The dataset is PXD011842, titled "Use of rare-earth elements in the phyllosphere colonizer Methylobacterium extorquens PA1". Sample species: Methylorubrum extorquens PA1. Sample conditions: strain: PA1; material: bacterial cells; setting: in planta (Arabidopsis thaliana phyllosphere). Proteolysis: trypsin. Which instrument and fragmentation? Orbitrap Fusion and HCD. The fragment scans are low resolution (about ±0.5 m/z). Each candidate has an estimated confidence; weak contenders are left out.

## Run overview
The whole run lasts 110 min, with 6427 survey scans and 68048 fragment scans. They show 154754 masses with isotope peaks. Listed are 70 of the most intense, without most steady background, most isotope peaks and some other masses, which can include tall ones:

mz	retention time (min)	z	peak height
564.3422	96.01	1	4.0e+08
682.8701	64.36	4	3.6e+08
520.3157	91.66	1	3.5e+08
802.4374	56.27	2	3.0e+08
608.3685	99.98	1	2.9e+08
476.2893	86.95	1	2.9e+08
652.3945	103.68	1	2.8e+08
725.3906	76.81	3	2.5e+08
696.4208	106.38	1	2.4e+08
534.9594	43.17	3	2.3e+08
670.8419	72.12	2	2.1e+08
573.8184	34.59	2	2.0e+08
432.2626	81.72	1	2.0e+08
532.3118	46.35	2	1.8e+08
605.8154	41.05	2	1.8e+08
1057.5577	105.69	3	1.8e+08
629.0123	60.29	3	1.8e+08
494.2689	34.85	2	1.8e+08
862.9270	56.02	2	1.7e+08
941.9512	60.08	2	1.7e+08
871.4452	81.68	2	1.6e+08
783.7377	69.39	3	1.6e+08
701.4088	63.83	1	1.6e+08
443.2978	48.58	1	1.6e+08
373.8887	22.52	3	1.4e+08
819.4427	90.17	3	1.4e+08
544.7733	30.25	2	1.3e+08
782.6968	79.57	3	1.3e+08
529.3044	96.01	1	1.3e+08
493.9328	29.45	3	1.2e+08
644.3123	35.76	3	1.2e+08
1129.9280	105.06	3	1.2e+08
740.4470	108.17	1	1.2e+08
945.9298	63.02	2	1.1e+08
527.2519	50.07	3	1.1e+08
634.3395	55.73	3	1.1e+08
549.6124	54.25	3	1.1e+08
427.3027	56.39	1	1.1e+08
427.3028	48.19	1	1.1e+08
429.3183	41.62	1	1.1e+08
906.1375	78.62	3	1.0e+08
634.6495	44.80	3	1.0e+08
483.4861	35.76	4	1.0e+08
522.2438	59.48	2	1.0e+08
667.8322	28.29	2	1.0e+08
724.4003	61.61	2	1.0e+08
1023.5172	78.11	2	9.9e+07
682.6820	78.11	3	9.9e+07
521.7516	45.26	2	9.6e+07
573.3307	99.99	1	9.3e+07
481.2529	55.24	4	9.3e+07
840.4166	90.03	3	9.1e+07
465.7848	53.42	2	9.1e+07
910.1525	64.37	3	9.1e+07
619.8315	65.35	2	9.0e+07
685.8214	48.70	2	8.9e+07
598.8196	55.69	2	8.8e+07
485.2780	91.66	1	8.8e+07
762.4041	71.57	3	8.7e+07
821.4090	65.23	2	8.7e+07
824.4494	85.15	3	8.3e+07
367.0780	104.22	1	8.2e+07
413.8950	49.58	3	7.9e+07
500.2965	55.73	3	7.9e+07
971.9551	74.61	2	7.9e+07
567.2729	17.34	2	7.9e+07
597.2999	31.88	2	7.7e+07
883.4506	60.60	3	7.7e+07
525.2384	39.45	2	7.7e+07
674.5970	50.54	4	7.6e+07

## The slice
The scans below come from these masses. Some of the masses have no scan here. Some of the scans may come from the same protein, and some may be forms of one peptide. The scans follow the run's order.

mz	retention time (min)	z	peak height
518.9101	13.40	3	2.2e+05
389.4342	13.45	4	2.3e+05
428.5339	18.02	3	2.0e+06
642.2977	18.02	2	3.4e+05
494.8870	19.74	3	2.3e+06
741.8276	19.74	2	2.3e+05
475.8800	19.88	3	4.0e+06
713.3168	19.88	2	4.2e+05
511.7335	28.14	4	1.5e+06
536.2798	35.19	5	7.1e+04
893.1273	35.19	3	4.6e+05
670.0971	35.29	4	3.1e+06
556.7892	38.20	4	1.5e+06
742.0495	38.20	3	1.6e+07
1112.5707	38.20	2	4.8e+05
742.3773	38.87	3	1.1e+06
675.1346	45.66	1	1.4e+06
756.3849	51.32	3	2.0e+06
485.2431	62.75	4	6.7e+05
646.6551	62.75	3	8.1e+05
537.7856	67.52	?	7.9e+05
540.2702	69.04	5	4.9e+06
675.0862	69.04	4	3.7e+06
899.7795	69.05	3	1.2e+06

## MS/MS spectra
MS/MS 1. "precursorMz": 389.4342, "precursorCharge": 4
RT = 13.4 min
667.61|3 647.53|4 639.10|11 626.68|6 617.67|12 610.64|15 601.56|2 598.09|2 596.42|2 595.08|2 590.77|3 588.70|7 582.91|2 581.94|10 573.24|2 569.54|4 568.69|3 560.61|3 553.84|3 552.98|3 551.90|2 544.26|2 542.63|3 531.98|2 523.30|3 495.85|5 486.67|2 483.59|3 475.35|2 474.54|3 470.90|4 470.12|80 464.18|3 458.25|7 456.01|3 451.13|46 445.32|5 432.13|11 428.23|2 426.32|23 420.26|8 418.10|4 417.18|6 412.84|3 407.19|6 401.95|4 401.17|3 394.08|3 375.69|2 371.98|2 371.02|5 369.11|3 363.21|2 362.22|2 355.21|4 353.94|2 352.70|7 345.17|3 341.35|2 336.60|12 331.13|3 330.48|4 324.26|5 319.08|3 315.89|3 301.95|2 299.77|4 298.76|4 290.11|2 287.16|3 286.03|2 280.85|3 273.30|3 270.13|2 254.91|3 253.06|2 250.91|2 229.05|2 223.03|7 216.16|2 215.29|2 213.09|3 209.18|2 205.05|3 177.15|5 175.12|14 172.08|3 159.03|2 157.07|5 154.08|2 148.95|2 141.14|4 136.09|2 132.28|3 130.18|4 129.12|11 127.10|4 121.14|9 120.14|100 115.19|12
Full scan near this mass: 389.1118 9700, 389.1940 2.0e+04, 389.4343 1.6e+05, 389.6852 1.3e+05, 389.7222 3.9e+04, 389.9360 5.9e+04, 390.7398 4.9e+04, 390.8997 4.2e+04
Marked peaks: y1+ = 175.12; y2+ = 290.11; y9+++ = 336.60; y13+++ = 432.13; y14+++ = 451.13; y15+++ = 470.12; b2+ = 205.05; y8++ or b9++ = 426.32; immonium F = 120.14
Call: FGGGGGDRFGGGSRDR
Match probability: 99%
Protein: Putative transcriptional regulator, cold shock protein (TK0001_2794, A0A1P8QSU0, Methylorubrum extorquens)

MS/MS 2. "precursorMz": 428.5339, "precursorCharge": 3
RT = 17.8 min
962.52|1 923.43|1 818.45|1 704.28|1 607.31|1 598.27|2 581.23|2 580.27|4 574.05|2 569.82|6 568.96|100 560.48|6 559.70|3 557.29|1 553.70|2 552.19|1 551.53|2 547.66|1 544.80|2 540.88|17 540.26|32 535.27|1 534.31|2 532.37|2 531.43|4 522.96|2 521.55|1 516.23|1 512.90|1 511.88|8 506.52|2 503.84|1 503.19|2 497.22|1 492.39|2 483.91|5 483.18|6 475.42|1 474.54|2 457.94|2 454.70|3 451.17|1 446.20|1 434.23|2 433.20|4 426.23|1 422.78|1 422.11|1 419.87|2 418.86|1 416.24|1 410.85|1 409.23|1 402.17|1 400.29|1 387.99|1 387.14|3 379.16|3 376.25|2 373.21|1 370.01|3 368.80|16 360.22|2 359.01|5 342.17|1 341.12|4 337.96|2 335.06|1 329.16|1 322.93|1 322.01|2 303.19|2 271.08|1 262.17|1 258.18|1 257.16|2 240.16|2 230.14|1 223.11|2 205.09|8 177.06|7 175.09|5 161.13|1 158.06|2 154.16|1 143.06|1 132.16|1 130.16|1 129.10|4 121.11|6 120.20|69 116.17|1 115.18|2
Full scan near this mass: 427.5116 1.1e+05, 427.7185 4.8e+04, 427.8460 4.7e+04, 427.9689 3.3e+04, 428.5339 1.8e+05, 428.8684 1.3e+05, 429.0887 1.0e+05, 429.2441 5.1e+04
Marked peaks: y1+ = 175.09; y6+ = 580.27; y7++ = 368.80; y12++ = 540.26; y13++ = 568.96; b2+ = 205.09; y13-H2O++ = 559.70; a2+ = 177.06; y11++ or b12++ = 511.88; immonium F = 120.20; y6+ M+1 = 581.23
Call: FGGGGGDRFGGGSR
Match probability: 99%
Protein: Putative transcriptional regulator, cold shock protein (TK0001_2794, A0A1P8QSU0, Methylorubrum extorquens)

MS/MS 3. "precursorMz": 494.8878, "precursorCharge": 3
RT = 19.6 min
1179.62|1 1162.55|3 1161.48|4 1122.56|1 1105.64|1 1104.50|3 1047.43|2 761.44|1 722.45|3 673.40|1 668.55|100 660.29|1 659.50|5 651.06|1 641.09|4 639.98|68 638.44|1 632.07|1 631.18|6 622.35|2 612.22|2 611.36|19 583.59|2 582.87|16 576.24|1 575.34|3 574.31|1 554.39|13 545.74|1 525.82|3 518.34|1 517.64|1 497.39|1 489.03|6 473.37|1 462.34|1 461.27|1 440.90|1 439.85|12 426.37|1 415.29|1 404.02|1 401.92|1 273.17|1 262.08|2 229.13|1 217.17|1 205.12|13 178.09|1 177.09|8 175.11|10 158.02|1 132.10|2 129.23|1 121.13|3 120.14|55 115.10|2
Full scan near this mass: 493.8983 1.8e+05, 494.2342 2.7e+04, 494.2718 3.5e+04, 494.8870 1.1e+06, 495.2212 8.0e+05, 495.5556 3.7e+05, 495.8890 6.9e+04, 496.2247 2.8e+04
Marked peaks: y1+ = 175.11; y7+ = 575.34; y8+ = 722.45; y9++ = 439.85; y11++ = 525.82; y12++ = 554.39; y13++ = 582.87; y14++ = 611.36; y15++ = 639.98; y16++ = 668.55; b2+ = 205.12; b3+ = 262.08; y16-H2O++ = 659.50; a2+ = 177.09; immonium F = 120.14; y7+ M+1 = 576.24
Call: FGGGGGGDRFGGGGGDR
Match probability: 99%
Protein: Putative transcriptional regulator, cold shock protein (TK0001_2794, A0A1P8QSU0, Methylorubrum extorquens)

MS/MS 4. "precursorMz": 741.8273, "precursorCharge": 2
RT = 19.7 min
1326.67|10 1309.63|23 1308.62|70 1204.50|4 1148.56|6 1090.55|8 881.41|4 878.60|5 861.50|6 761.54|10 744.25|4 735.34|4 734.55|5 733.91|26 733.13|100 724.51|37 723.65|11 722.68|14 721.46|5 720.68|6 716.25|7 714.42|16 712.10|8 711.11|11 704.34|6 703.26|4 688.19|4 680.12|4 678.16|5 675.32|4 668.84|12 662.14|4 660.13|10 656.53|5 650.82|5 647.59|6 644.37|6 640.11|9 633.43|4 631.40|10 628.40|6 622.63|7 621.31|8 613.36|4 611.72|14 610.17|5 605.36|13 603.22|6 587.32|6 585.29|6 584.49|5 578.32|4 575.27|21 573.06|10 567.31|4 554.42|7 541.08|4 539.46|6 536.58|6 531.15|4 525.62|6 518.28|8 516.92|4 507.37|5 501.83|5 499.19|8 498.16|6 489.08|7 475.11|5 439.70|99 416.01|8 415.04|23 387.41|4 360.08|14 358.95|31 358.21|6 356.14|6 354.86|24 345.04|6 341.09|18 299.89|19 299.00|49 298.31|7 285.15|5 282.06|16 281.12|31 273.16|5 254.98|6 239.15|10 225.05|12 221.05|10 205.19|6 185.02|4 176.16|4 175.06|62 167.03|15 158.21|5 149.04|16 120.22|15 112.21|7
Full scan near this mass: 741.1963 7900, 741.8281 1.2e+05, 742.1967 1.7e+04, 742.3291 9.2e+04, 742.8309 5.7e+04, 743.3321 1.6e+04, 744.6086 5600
The same neutral mass as scan 3, at another charge and at about the same time. Recurring here: that scan's b2+, y1+, y7+, y9++, y14++ and y15++.
Marked peaks: y1+ = 175.06; y6+ = 518.28; y7+ = 575.27; y9+ = 878.60; y9++ = 439.70; y14++ = 611.72; y15++ = 640.11; b2+ = 205.19; b8+ = 605.36; b9+ = 761.54; b16+ = 1308.62; y1-NH3+ = 158.21; y2-NH3+ = 273.16; y8-H2O+ = 704.34; y9-NH3+ = 861.50; y12-NH3+ = 1090.55; y14-NH3+ = 1204.50; b5-H2O+ = 358.21; b8-H2O+ = 587.32; precursor-H2O++ = 733.13; b16+ M+1 = 1309.63
Call: FGGGGGGDRFGGGGGDR
Match probability: 99%
Protein: Putative transcriptional regulator, cold shock protein (TK0001_2794, A0A1P8QSU0, Methylorubrum extorquens)

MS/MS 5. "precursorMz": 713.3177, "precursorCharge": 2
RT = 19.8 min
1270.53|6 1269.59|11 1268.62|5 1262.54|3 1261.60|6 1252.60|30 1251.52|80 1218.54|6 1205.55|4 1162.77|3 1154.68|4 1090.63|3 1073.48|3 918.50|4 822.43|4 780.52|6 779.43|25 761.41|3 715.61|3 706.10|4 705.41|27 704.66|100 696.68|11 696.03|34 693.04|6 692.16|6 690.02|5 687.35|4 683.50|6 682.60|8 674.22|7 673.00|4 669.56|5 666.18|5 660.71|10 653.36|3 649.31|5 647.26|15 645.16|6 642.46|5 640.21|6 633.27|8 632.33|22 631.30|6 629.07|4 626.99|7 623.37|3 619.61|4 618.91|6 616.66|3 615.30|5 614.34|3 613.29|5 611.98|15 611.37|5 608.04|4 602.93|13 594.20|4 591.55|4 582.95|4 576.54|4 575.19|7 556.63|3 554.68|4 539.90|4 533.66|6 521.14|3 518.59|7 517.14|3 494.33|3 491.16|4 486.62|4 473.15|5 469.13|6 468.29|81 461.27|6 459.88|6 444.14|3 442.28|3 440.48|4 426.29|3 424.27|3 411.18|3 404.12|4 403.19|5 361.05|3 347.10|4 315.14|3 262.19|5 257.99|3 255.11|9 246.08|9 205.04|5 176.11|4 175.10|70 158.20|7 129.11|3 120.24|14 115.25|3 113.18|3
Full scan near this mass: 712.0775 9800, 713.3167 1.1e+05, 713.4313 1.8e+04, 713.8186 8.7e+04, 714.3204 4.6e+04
Marked peaks: y1+ = 175.10; y3+ = 347.10; y5+ = 461.27; y7+ = 575.19; y8+ = 632.33; y9+ = 779.43; y10++ = 468.29; b2+ = 205.04; b3+ = 262.19; b6+ = 491.16; b7+ = 647.26; b15+ = 1251.52; y1-NH3+ = 158.20; y5-NH3+ = 444.14; y8-NH3+ = 615.30; y9-H2O+ = 761.41; y10-NH3+ = 918.50; y15-NH3+ = 1261.60; b6-H2O+ = 473.15; precursor-H2O++ = 704.66; y8+ M+1 = 633.27; y9+ M+1 = 780.52; b15+ M+1 = 1252.60; y15-NH3+ M+1 = 1262.54
Call: FGGGGDRFGGGGGGDR
Match probability: 99%
Protein: Putative transcriptional regulator, cold shock protein (TK0001_2794, A0A1P8QSU0, Methylorubrum extorquens)

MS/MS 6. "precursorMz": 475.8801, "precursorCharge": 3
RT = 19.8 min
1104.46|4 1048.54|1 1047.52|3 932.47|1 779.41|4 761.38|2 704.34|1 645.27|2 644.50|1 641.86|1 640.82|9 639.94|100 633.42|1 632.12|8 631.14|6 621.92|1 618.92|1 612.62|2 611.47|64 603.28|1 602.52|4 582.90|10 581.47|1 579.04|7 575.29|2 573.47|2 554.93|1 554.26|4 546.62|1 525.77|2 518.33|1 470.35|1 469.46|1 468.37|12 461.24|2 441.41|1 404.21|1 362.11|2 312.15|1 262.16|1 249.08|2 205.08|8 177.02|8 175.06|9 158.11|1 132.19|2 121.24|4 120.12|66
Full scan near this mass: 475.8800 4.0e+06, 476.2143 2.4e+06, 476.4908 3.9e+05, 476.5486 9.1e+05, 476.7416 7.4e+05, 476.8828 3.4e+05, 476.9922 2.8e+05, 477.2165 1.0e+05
Same neutral mass as scan 5, at another charge and at about the same time. The peaks in common include scan 5's b2+, y1+, y7+, y8+, y9+ and y10++.
Marked peaks: y1+ = 175.06; y7+ = 575.29; y8+ = 632.12; y9+ = 779.41; y10++ = 468.37; y12++ = 554.26; y13++ = 582.90; y14++ = 611.47; y15++ = 639.94; b2+ = 205.08; y14-H2O++ = 602.52; a2+ = 177.02; immonium F = 120.12
Call: FGGGGDRFGGGGGGDR
Match probability: 99%
Protein: Putative transcriptional regulator, cold shock protein (TK0001_2794, A0A1P8QSU0, Methylorubrum extorquens)

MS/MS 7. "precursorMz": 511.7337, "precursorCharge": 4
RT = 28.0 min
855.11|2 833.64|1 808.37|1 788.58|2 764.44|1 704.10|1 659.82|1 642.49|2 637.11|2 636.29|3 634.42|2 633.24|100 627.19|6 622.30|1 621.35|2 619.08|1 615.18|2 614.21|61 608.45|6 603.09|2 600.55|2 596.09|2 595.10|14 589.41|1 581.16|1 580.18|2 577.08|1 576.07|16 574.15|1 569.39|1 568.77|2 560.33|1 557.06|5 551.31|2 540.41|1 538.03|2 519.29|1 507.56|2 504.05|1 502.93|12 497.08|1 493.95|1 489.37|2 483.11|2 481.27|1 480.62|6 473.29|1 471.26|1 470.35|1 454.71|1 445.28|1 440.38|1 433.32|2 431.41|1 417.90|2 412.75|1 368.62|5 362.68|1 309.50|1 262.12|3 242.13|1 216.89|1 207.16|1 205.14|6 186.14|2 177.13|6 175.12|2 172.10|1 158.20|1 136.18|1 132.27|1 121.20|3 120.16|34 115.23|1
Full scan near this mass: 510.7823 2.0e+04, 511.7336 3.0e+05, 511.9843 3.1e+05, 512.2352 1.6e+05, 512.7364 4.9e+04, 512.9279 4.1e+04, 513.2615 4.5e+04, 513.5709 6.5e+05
Marked peaks: y7++ = 368.62; y14++ = 642.49; y15+++ = 480.62; y21+++ = 614.21; y22+++ = 633.24; b2+ = 205.14; a2+ = 177.13; b12-H2O++ or y11-H2O++ = 502.93; y19+++ or b20+++ = 576.07; y20+++ or b21+++ = 595.10; immonium F = 120.16
Call: FGGGGGGDRFGGGGGDRFGGGSR
Match probability: 65%
Close rivals: FGGGGDRFGGGGGGGDRFGGGSR (35%)
More than one sequence is compatible with the scan.
Protein: Putative transcriptional regulator, cold shock protein (TK0001_2794, A0A1P8QSU0, Methylorubrum extorquens), if the peptide is right

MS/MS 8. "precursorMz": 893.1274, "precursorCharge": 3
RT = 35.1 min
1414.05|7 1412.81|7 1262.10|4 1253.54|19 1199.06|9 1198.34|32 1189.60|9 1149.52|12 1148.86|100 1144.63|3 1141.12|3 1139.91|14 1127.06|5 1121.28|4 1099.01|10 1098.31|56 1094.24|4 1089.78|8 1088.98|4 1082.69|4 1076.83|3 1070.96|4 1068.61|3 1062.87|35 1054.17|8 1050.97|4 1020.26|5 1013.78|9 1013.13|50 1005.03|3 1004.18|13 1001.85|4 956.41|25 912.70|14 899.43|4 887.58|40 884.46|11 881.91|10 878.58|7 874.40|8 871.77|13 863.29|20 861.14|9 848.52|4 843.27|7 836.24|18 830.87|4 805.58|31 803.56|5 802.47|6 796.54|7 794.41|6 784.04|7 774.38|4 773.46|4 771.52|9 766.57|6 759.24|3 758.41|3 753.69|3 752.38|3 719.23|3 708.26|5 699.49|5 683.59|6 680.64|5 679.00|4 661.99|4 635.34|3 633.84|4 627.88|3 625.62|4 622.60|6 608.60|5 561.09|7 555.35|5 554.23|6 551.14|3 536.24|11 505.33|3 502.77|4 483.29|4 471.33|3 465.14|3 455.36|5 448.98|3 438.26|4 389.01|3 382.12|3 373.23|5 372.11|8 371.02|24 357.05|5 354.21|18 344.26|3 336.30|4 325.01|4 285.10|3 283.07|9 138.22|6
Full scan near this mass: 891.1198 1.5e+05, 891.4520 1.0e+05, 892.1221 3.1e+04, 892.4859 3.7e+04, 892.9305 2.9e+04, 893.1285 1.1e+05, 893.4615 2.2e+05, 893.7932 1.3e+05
Marked peaks: y15++ = 805.58; y16++ = 863.29; y17++ = 912.70; y18++ = 956.41; y19++ = 1013.13; y20++ = 1062.87; y21++ = 1098.31; y22++ = 1148.86; y23++ = 1198.34; y25+++ = 874.40; b3+ = 283.07; b4+ = 382.12; b5+ = 483.29; b6+ = 554.23; b11+ = 1068.61; y19-H2O++ = 1004.18; b6-H2O+ = 536.24; b7-H2O+ = 635.34; a4+ = 354.21; y22-H2O++ or y22-NH3++ = 1139.91; y23-NH3++ or y23-H2O++ = 1189.60; y24-H2O++ or y24-NH3++ = 1253.54
Call: GPQVTAVNSVDTSTAEAAPPRREAPR
Match probability: 99%
Protein: Putative transcriptional regulator, cold shock protein (TK0001_2794, A0A1P8QSU0, Methylorubrum extorquens)

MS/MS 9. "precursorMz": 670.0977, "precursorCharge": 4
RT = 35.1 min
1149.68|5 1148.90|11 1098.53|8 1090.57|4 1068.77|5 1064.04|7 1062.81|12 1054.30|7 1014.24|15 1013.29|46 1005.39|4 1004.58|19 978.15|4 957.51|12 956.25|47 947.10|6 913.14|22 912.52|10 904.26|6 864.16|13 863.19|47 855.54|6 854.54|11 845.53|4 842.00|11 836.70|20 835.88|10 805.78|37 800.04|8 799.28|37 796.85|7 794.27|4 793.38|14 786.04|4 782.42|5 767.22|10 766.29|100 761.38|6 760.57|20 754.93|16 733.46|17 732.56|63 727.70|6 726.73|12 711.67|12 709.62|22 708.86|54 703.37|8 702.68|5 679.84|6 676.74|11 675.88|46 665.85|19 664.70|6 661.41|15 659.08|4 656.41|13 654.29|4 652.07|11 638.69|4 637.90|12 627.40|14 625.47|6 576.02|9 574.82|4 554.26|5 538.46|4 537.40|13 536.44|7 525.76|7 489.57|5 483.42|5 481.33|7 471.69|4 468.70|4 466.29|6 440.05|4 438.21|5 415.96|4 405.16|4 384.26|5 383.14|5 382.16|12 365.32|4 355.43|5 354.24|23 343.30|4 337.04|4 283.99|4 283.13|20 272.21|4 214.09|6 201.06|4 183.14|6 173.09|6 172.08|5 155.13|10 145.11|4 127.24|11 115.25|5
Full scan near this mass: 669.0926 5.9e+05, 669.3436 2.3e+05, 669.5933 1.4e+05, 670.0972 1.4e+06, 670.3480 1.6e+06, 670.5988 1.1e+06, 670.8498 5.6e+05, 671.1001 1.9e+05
The same neutral mass as scan 8, in a different charge state and at about the same time. The peaks in common include scan 8's b6+, y15++, y16++, y17++, y18++, y19++, y20++ and y22++.
Marked peaks: y2+ = 272.21; y3+ = 343.30; y13++ = 711.67; y14++ = 754.93; y15++ = 805.78; y16++ = 863.19; y16+++ = 576.02; y17++ = 912.52; y18++ = 956.25; y18+++ = 637.90; y19++ = 1013.29; y19+++ = 675.88; y20++ = 1062.81; y20+++ = 708.86; y21+++ = 732.56; y22++ = 1148.90; y22+++ = 766.29; y23+++ = 799.28; b2+ = 155.13; b3+ = 283.13; b4+ = 382.16; b5+ = 483.42; b6+ = 554.26; a4+ = 354.24; y15+++ or b6-NH3+ = 537.40; precursor-H2O++++ = 665.85
Call: GPQVTAVNSVDTSTAEAAPPRREAPR
Match probability: 98%
Protein: Putative transcriptional regulator, cold shock protein (TK0001_2794, A0A1P8QSU0, Methylorubrum extorquens)

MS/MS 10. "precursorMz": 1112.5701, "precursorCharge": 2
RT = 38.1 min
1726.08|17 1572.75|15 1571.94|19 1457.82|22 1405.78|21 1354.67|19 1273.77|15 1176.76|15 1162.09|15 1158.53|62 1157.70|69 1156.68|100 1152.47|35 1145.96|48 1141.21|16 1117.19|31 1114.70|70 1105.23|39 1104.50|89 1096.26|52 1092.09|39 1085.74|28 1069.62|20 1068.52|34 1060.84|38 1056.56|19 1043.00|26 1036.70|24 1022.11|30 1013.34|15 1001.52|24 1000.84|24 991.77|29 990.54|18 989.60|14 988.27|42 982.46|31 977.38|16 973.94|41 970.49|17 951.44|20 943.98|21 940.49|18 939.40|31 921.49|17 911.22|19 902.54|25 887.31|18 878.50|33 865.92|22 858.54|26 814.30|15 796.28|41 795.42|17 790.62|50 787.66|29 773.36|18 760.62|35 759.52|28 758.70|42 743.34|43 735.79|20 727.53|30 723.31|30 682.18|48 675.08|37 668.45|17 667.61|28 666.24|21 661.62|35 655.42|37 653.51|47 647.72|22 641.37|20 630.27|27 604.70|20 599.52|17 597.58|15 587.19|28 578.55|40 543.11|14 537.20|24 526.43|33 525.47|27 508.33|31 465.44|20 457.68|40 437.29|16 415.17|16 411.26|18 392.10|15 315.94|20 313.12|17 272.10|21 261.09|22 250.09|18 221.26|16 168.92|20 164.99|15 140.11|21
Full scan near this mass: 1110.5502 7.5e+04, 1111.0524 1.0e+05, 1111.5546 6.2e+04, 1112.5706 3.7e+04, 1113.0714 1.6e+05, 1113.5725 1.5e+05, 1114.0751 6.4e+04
Marked peaks: y4+ = 525.47; y6+ = 667.61; y7+ = 796.28; y11+ = 1156.68; y14+ = 1457.82; y15+ = 1571.94; b7+ = 653.51; b11+ = 1068.52; y2-H2O+ = 313.12; y3-NH3+ = 411.26; b5-H2O+ = 465.44; b6-NH3+ = 537.20; precursor-NH3++ = 1104.50; b11+ M+1 = 1069.62; y11+ M+1 = 1157.70; y15+ M+1 = 1572.75
Call: GPQVTAVNSVDTSTAEAAPPRR
Match probability: 90%
Protein: Putative transcriptional regulator, cold shock protein (TK0001_2794, A0A1P8QSU0, Methylorubrum extorquens)

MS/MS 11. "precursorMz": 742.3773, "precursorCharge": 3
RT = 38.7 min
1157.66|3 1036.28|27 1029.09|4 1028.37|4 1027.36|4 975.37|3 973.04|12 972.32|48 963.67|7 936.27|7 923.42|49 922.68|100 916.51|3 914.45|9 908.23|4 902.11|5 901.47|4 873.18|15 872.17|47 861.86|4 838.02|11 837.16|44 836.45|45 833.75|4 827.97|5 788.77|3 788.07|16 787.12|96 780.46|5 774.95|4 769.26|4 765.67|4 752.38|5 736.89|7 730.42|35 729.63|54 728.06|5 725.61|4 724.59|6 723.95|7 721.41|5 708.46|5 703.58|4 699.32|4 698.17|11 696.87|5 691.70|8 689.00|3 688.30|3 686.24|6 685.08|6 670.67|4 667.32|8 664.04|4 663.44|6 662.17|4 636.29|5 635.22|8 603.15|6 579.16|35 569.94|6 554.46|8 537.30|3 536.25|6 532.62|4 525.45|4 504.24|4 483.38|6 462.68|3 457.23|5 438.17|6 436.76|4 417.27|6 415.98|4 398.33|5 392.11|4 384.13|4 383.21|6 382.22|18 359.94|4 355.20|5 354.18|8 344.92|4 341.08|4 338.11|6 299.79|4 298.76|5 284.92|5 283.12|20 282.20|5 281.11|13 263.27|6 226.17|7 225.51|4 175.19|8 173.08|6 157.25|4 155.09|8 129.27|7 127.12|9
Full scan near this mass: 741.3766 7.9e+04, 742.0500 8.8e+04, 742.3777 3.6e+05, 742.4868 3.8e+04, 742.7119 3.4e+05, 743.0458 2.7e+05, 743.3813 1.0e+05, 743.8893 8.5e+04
Relative to scan 8, the neutral mass is about 452.25 Da lighter. Recurring here: scan 8's b3+, b4+ and b5+. Moved by the same mass, divided by the ion's charge: scan 8's y15++ to 579.16 (y11++ here), y19++ to 787.12 (y15++ here), y20++ to 836.45 (y16++ here), y21++ to 872.17 (y17++ here), y22++ to 922.68 (y18++ here).
Marked peaks: y1+ = 175.19; y4+ = 525.45; y6+ = 667.32; y11++ = 579.16; y14++ = 729.63; y15++ = 787.12; y16++ = 836.45; y17++ = 872.17; y18++ = 922.68; y19++ = 972.32; y20++ = 1036.28; b2+ = 155.09; b3+ = 283.12; b4+ = 382.22; b5+ = 483.38; b7-H2O+ = 635.22; a2+ = 127.12; a4+ = 354.18; b4+ M+1 = 383.21
Call: GPQVTAVN[Deamidated]SVDTSTAEAAPPRR
Match probability: 55%
Close rivals: other (45%)
Protein: Putative transcriptional regulator, cold shock protein (TK0001_2794, A0A1P8QSU0, Methylorubrum extorquens), if the peptide is right

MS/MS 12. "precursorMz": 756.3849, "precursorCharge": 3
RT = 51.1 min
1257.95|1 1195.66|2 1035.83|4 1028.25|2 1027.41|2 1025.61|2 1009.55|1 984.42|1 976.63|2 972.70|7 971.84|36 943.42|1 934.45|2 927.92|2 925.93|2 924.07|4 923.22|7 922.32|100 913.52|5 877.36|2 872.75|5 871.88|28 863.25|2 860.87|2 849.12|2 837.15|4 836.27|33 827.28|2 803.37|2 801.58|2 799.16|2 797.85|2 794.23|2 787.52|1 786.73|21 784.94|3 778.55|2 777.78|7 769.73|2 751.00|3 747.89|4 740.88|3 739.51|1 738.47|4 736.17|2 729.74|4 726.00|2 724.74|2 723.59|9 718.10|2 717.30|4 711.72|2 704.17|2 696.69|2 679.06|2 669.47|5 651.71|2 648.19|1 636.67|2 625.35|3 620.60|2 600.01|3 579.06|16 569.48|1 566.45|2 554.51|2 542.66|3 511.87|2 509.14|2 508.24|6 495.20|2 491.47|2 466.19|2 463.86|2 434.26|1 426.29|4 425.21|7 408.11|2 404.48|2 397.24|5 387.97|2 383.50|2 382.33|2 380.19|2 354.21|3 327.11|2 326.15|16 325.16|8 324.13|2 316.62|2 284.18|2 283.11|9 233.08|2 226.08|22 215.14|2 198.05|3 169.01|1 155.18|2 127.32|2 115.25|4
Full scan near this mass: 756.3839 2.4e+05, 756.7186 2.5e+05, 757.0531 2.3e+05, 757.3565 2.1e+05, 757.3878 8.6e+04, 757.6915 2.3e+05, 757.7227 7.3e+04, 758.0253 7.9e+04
Marked peaks: y11++ = 579.06; y15++ = 786.73; y18++ = 922.32; y19++ = 971.84; y20++ = 1035.83; b2+ = 198.05; b3+ = 326.15; b4+ = 425.21; y16++ or b17++ = 836.27; b18++ or y17++ = 871.88
Call: [Carbamyl]-GPQVTAVNSVDTSTAEAAPPRR
Match probability: 35%
Close rivals: other (65%)
Protein: Putative transcriptional regulator, cold shock protein (TK0001_2794, A0A1P8QSU0, Methylorubrum extorquens), if the peptide is right

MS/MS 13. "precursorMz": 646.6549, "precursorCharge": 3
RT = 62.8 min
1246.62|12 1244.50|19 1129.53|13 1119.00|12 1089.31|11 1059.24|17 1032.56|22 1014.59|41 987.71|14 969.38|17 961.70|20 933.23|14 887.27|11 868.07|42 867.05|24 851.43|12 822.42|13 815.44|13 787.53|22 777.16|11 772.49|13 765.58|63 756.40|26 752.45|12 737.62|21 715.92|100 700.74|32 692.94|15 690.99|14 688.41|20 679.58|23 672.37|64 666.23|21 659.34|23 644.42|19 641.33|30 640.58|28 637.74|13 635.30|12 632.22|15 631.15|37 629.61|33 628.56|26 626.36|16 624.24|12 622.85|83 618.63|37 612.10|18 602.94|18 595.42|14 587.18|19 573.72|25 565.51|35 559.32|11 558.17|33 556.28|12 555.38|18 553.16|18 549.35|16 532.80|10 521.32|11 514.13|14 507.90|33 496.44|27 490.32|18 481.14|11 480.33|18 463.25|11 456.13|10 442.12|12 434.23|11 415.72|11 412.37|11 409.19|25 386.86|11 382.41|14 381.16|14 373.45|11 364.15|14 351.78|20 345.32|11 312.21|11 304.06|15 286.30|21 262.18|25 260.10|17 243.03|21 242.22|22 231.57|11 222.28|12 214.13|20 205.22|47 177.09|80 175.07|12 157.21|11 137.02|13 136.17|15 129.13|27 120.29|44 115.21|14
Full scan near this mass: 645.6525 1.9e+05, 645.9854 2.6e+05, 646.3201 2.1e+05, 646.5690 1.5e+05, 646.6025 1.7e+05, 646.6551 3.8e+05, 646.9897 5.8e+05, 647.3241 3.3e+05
Marked peaks: y1+ = 175.07; y2+ = 312.21; y4+ = 558.17; y6+ = 772.49; y9+ = 1014.59; y9++ = 507.90; y10+ = 1129.53; y10++ = 565.51; y11+ = 1244.50; y11++ = 622.85; y12++ = 672.37; y13++ = 715.92; y14++ = 765.58; b2+ = 205.22; b3+ = 262.18; b4+ = 409.19; b6+ = 595.42; b13++ = 641.33; b14++ = 690.99; b5-H2O+ = 490.32; a2+ = 177.09; immonium F = 120.29; y4+ M+1 = 559.32
Call: GFGFVSVN[Deamidated]DGGKDVFVHR
Match probability: 99%
Protein: Putative transcriptional regulator, cold shock protein (TK0001_2794, A0A1P8QSU0, Methylorubrum extorquens)

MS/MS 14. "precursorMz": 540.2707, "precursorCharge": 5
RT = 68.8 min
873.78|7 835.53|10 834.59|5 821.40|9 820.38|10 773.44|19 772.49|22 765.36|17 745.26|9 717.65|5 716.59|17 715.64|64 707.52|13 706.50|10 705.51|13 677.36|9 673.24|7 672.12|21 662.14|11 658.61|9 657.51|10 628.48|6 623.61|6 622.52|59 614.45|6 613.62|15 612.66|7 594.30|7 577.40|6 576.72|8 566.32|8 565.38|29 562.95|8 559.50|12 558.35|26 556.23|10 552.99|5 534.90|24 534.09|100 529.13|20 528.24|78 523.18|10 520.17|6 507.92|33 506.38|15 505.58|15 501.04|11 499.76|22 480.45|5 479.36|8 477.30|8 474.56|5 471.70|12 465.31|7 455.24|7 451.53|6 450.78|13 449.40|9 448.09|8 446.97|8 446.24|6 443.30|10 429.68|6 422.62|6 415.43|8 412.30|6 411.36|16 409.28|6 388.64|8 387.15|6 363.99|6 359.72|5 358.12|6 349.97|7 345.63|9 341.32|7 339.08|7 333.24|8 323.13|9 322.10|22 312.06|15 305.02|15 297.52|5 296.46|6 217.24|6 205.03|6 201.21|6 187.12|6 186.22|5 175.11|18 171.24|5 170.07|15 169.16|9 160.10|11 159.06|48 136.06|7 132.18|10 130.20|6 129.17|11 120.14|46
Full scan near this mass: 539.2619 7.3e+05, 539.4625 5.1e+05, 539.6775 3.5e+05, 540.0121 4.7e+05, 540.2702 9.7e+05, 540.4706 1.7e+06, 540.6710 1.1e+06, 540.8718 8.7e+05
Relative to scan 13, this peptide measures about 759.37 Da heavier. The peaks in common include scan 13's y2+, y4+, y6+, y9++, y10++, y11++, y12++ and y13++.
Marked peaks: y1+ = 175.11; y2+ = 312.06; y3+ = 411.36; y4+ = 558.35; y5+ = 657.51; y6+ = 772.49; y7++ = 450.78; y8++ = 479.36; y9++ = 507.92; y10++ = 565.38; y11++ = 622.52; y12++ = 672.12; y13++ = 715.64; b3+ = 465.31; a2+ = 322.10; immonium F = 120.14; immonium Y = 136.06; immonium W = 159.06; y4+ M+1 = 559.50
Call: WYDPAKGFGFVSVNDGGKDVFVHR
Match probability: 99%
Protein: Putative transcriptional regulator, cold shock protein (TK0001_2794, A0A1P8QSU0, Methylorubrum extorquens)

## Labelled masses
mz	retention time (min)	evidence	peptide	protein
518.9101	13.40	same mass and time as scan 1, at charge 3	FGGGGGDRFGGGSRDR	Putative transcriptional regulator, cold shock protein (A0A1P8QSU0)
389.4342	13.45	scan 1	FGGGGGDRFGGGSRDR	Putative transcriptional regulator, cold shock protein (A0A1P8QSU0)
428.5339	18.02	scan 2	FGGGGGDRFGGGSR	Putative transcriptional regulator, cold shock protein (A0A1P8QSU0)
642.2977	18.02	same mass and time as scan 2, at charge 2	FGGGGGDRFGGGSR	Putative transcriptional regulator, cold shock protein (A0A1P8QSU0)
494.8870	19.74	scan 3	FGGGGGGDRFGGGGGDR	Putative transcriptional regulator, cold shock protein (A0A1P8QSU0)
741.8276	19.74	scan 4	FGGGGGGDRFGGGGGDR	Putative transcriptional regulator, cold shock protein (A0A1P8QSU0)
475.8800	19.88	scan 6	FGGGGDRFGGGGGGDR	Putative transcriptional regulator, cold shock protein (A0A1P8QSU0)
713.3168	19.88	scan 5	FGGGGDRFGGGGGGDR	Putative transcriptional regulator, cold shock protein (A0A1P8QSU0)
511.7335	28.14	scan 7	FGGGGGGDRFGGGGGDRFGGGSR (uncertain)	Putative transcriptional regulator, cold shock protein (A0A1P8QSU0), if the peptide is right
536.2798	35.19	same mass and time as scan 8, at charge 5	GPQVTAVNSVDTSTAEAAPPRREAPR	Putative transcriptional regulator, cold shock protein (A0A1P8QSU0)
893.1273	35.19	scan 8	GPQVTAVNSVDTSTAEAAPPRREAPR	Putative transcriptional regulator, cold shock protein (A0A1P8QSU0)
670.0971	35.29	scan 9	GPQVTAVNSVDTSTAEAAPPRREAPR	Putative transcriptional regulator, cold shock protein (A0A1P8QSU0)
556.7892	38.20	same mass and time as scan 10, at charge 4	GPQVTAVNSVDTSTAEAAPPRR	Putative transcriptional regulator, cold shock protein (A0A1P8QSU0)
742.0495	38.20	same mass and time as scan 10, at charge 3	GPQVTAVNSVDTSTAEAAPPRR	Putative transcriptional regulator, cold shock protein (A0A1P8QSU0)
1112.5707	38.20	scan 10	GPQVTAVNSVDTSTAEAAPPRR	Putative transcriptional regulator, cold shock protein (A0A1P8QSU0)
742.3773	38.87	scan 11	GPQVTAVN[Deamidated]SVDTSTAEAAPPRR (uncertain)	Putative transcriptional regulator, cold shock protein (A0A1P8QSU0), if the peptide is right
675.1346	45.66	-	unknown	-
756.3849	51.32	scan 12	[Carbamyl]-GPQVTAVNSVDTSTAEAAPPRR (only a guess)	Putative transcriptional regulator, cold shock protein (A0A1P8QSU0), if the peptide is right
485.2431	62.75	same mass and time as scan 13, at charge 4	GFGFVSVN[Deamidated]DGGKDVFVHR	Putative transcriptional regulator, cold shock protein (A0A1P8QSU0)
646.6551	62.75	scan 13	GFGFVSVN[Deamidated]DGGKDVFVHR	Putative transcriptional regulator, cold shock protein (A0A1P8QSU0)
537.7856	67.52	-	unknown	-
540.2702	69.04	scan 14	WYDPAKGFGFVSVNDGGKDVFVHR	Putative transcriptional regulator, cold shock protein (A0A1P8QSU0)
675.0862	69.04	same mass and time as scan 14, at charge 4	WYDPAKGFGFVSVNDGGKDVFVHR	Putative transcriptional regulator, cold shock protein (A0A1P8QSU0)
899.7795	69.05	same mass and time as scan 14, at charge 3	WYDPAKGFGFVSVNDGGKDVFVHR	Putative transcriptional regulator, cold shock protein (A0A1P8QSU0)

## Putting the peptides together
- Scans 1, 2, 3, 4, 5, 6, 8, 9, 10, 13 and 14: 8 peptides of Putative transcriptional regulator, cold shock protein (TK0001_2794, A0A1P8QSU0, Methylorubrum extorquens). These scans cover residues 134-191 and 219-242 of its 279 residues. Scans 7, 11 and 12 may belong here too.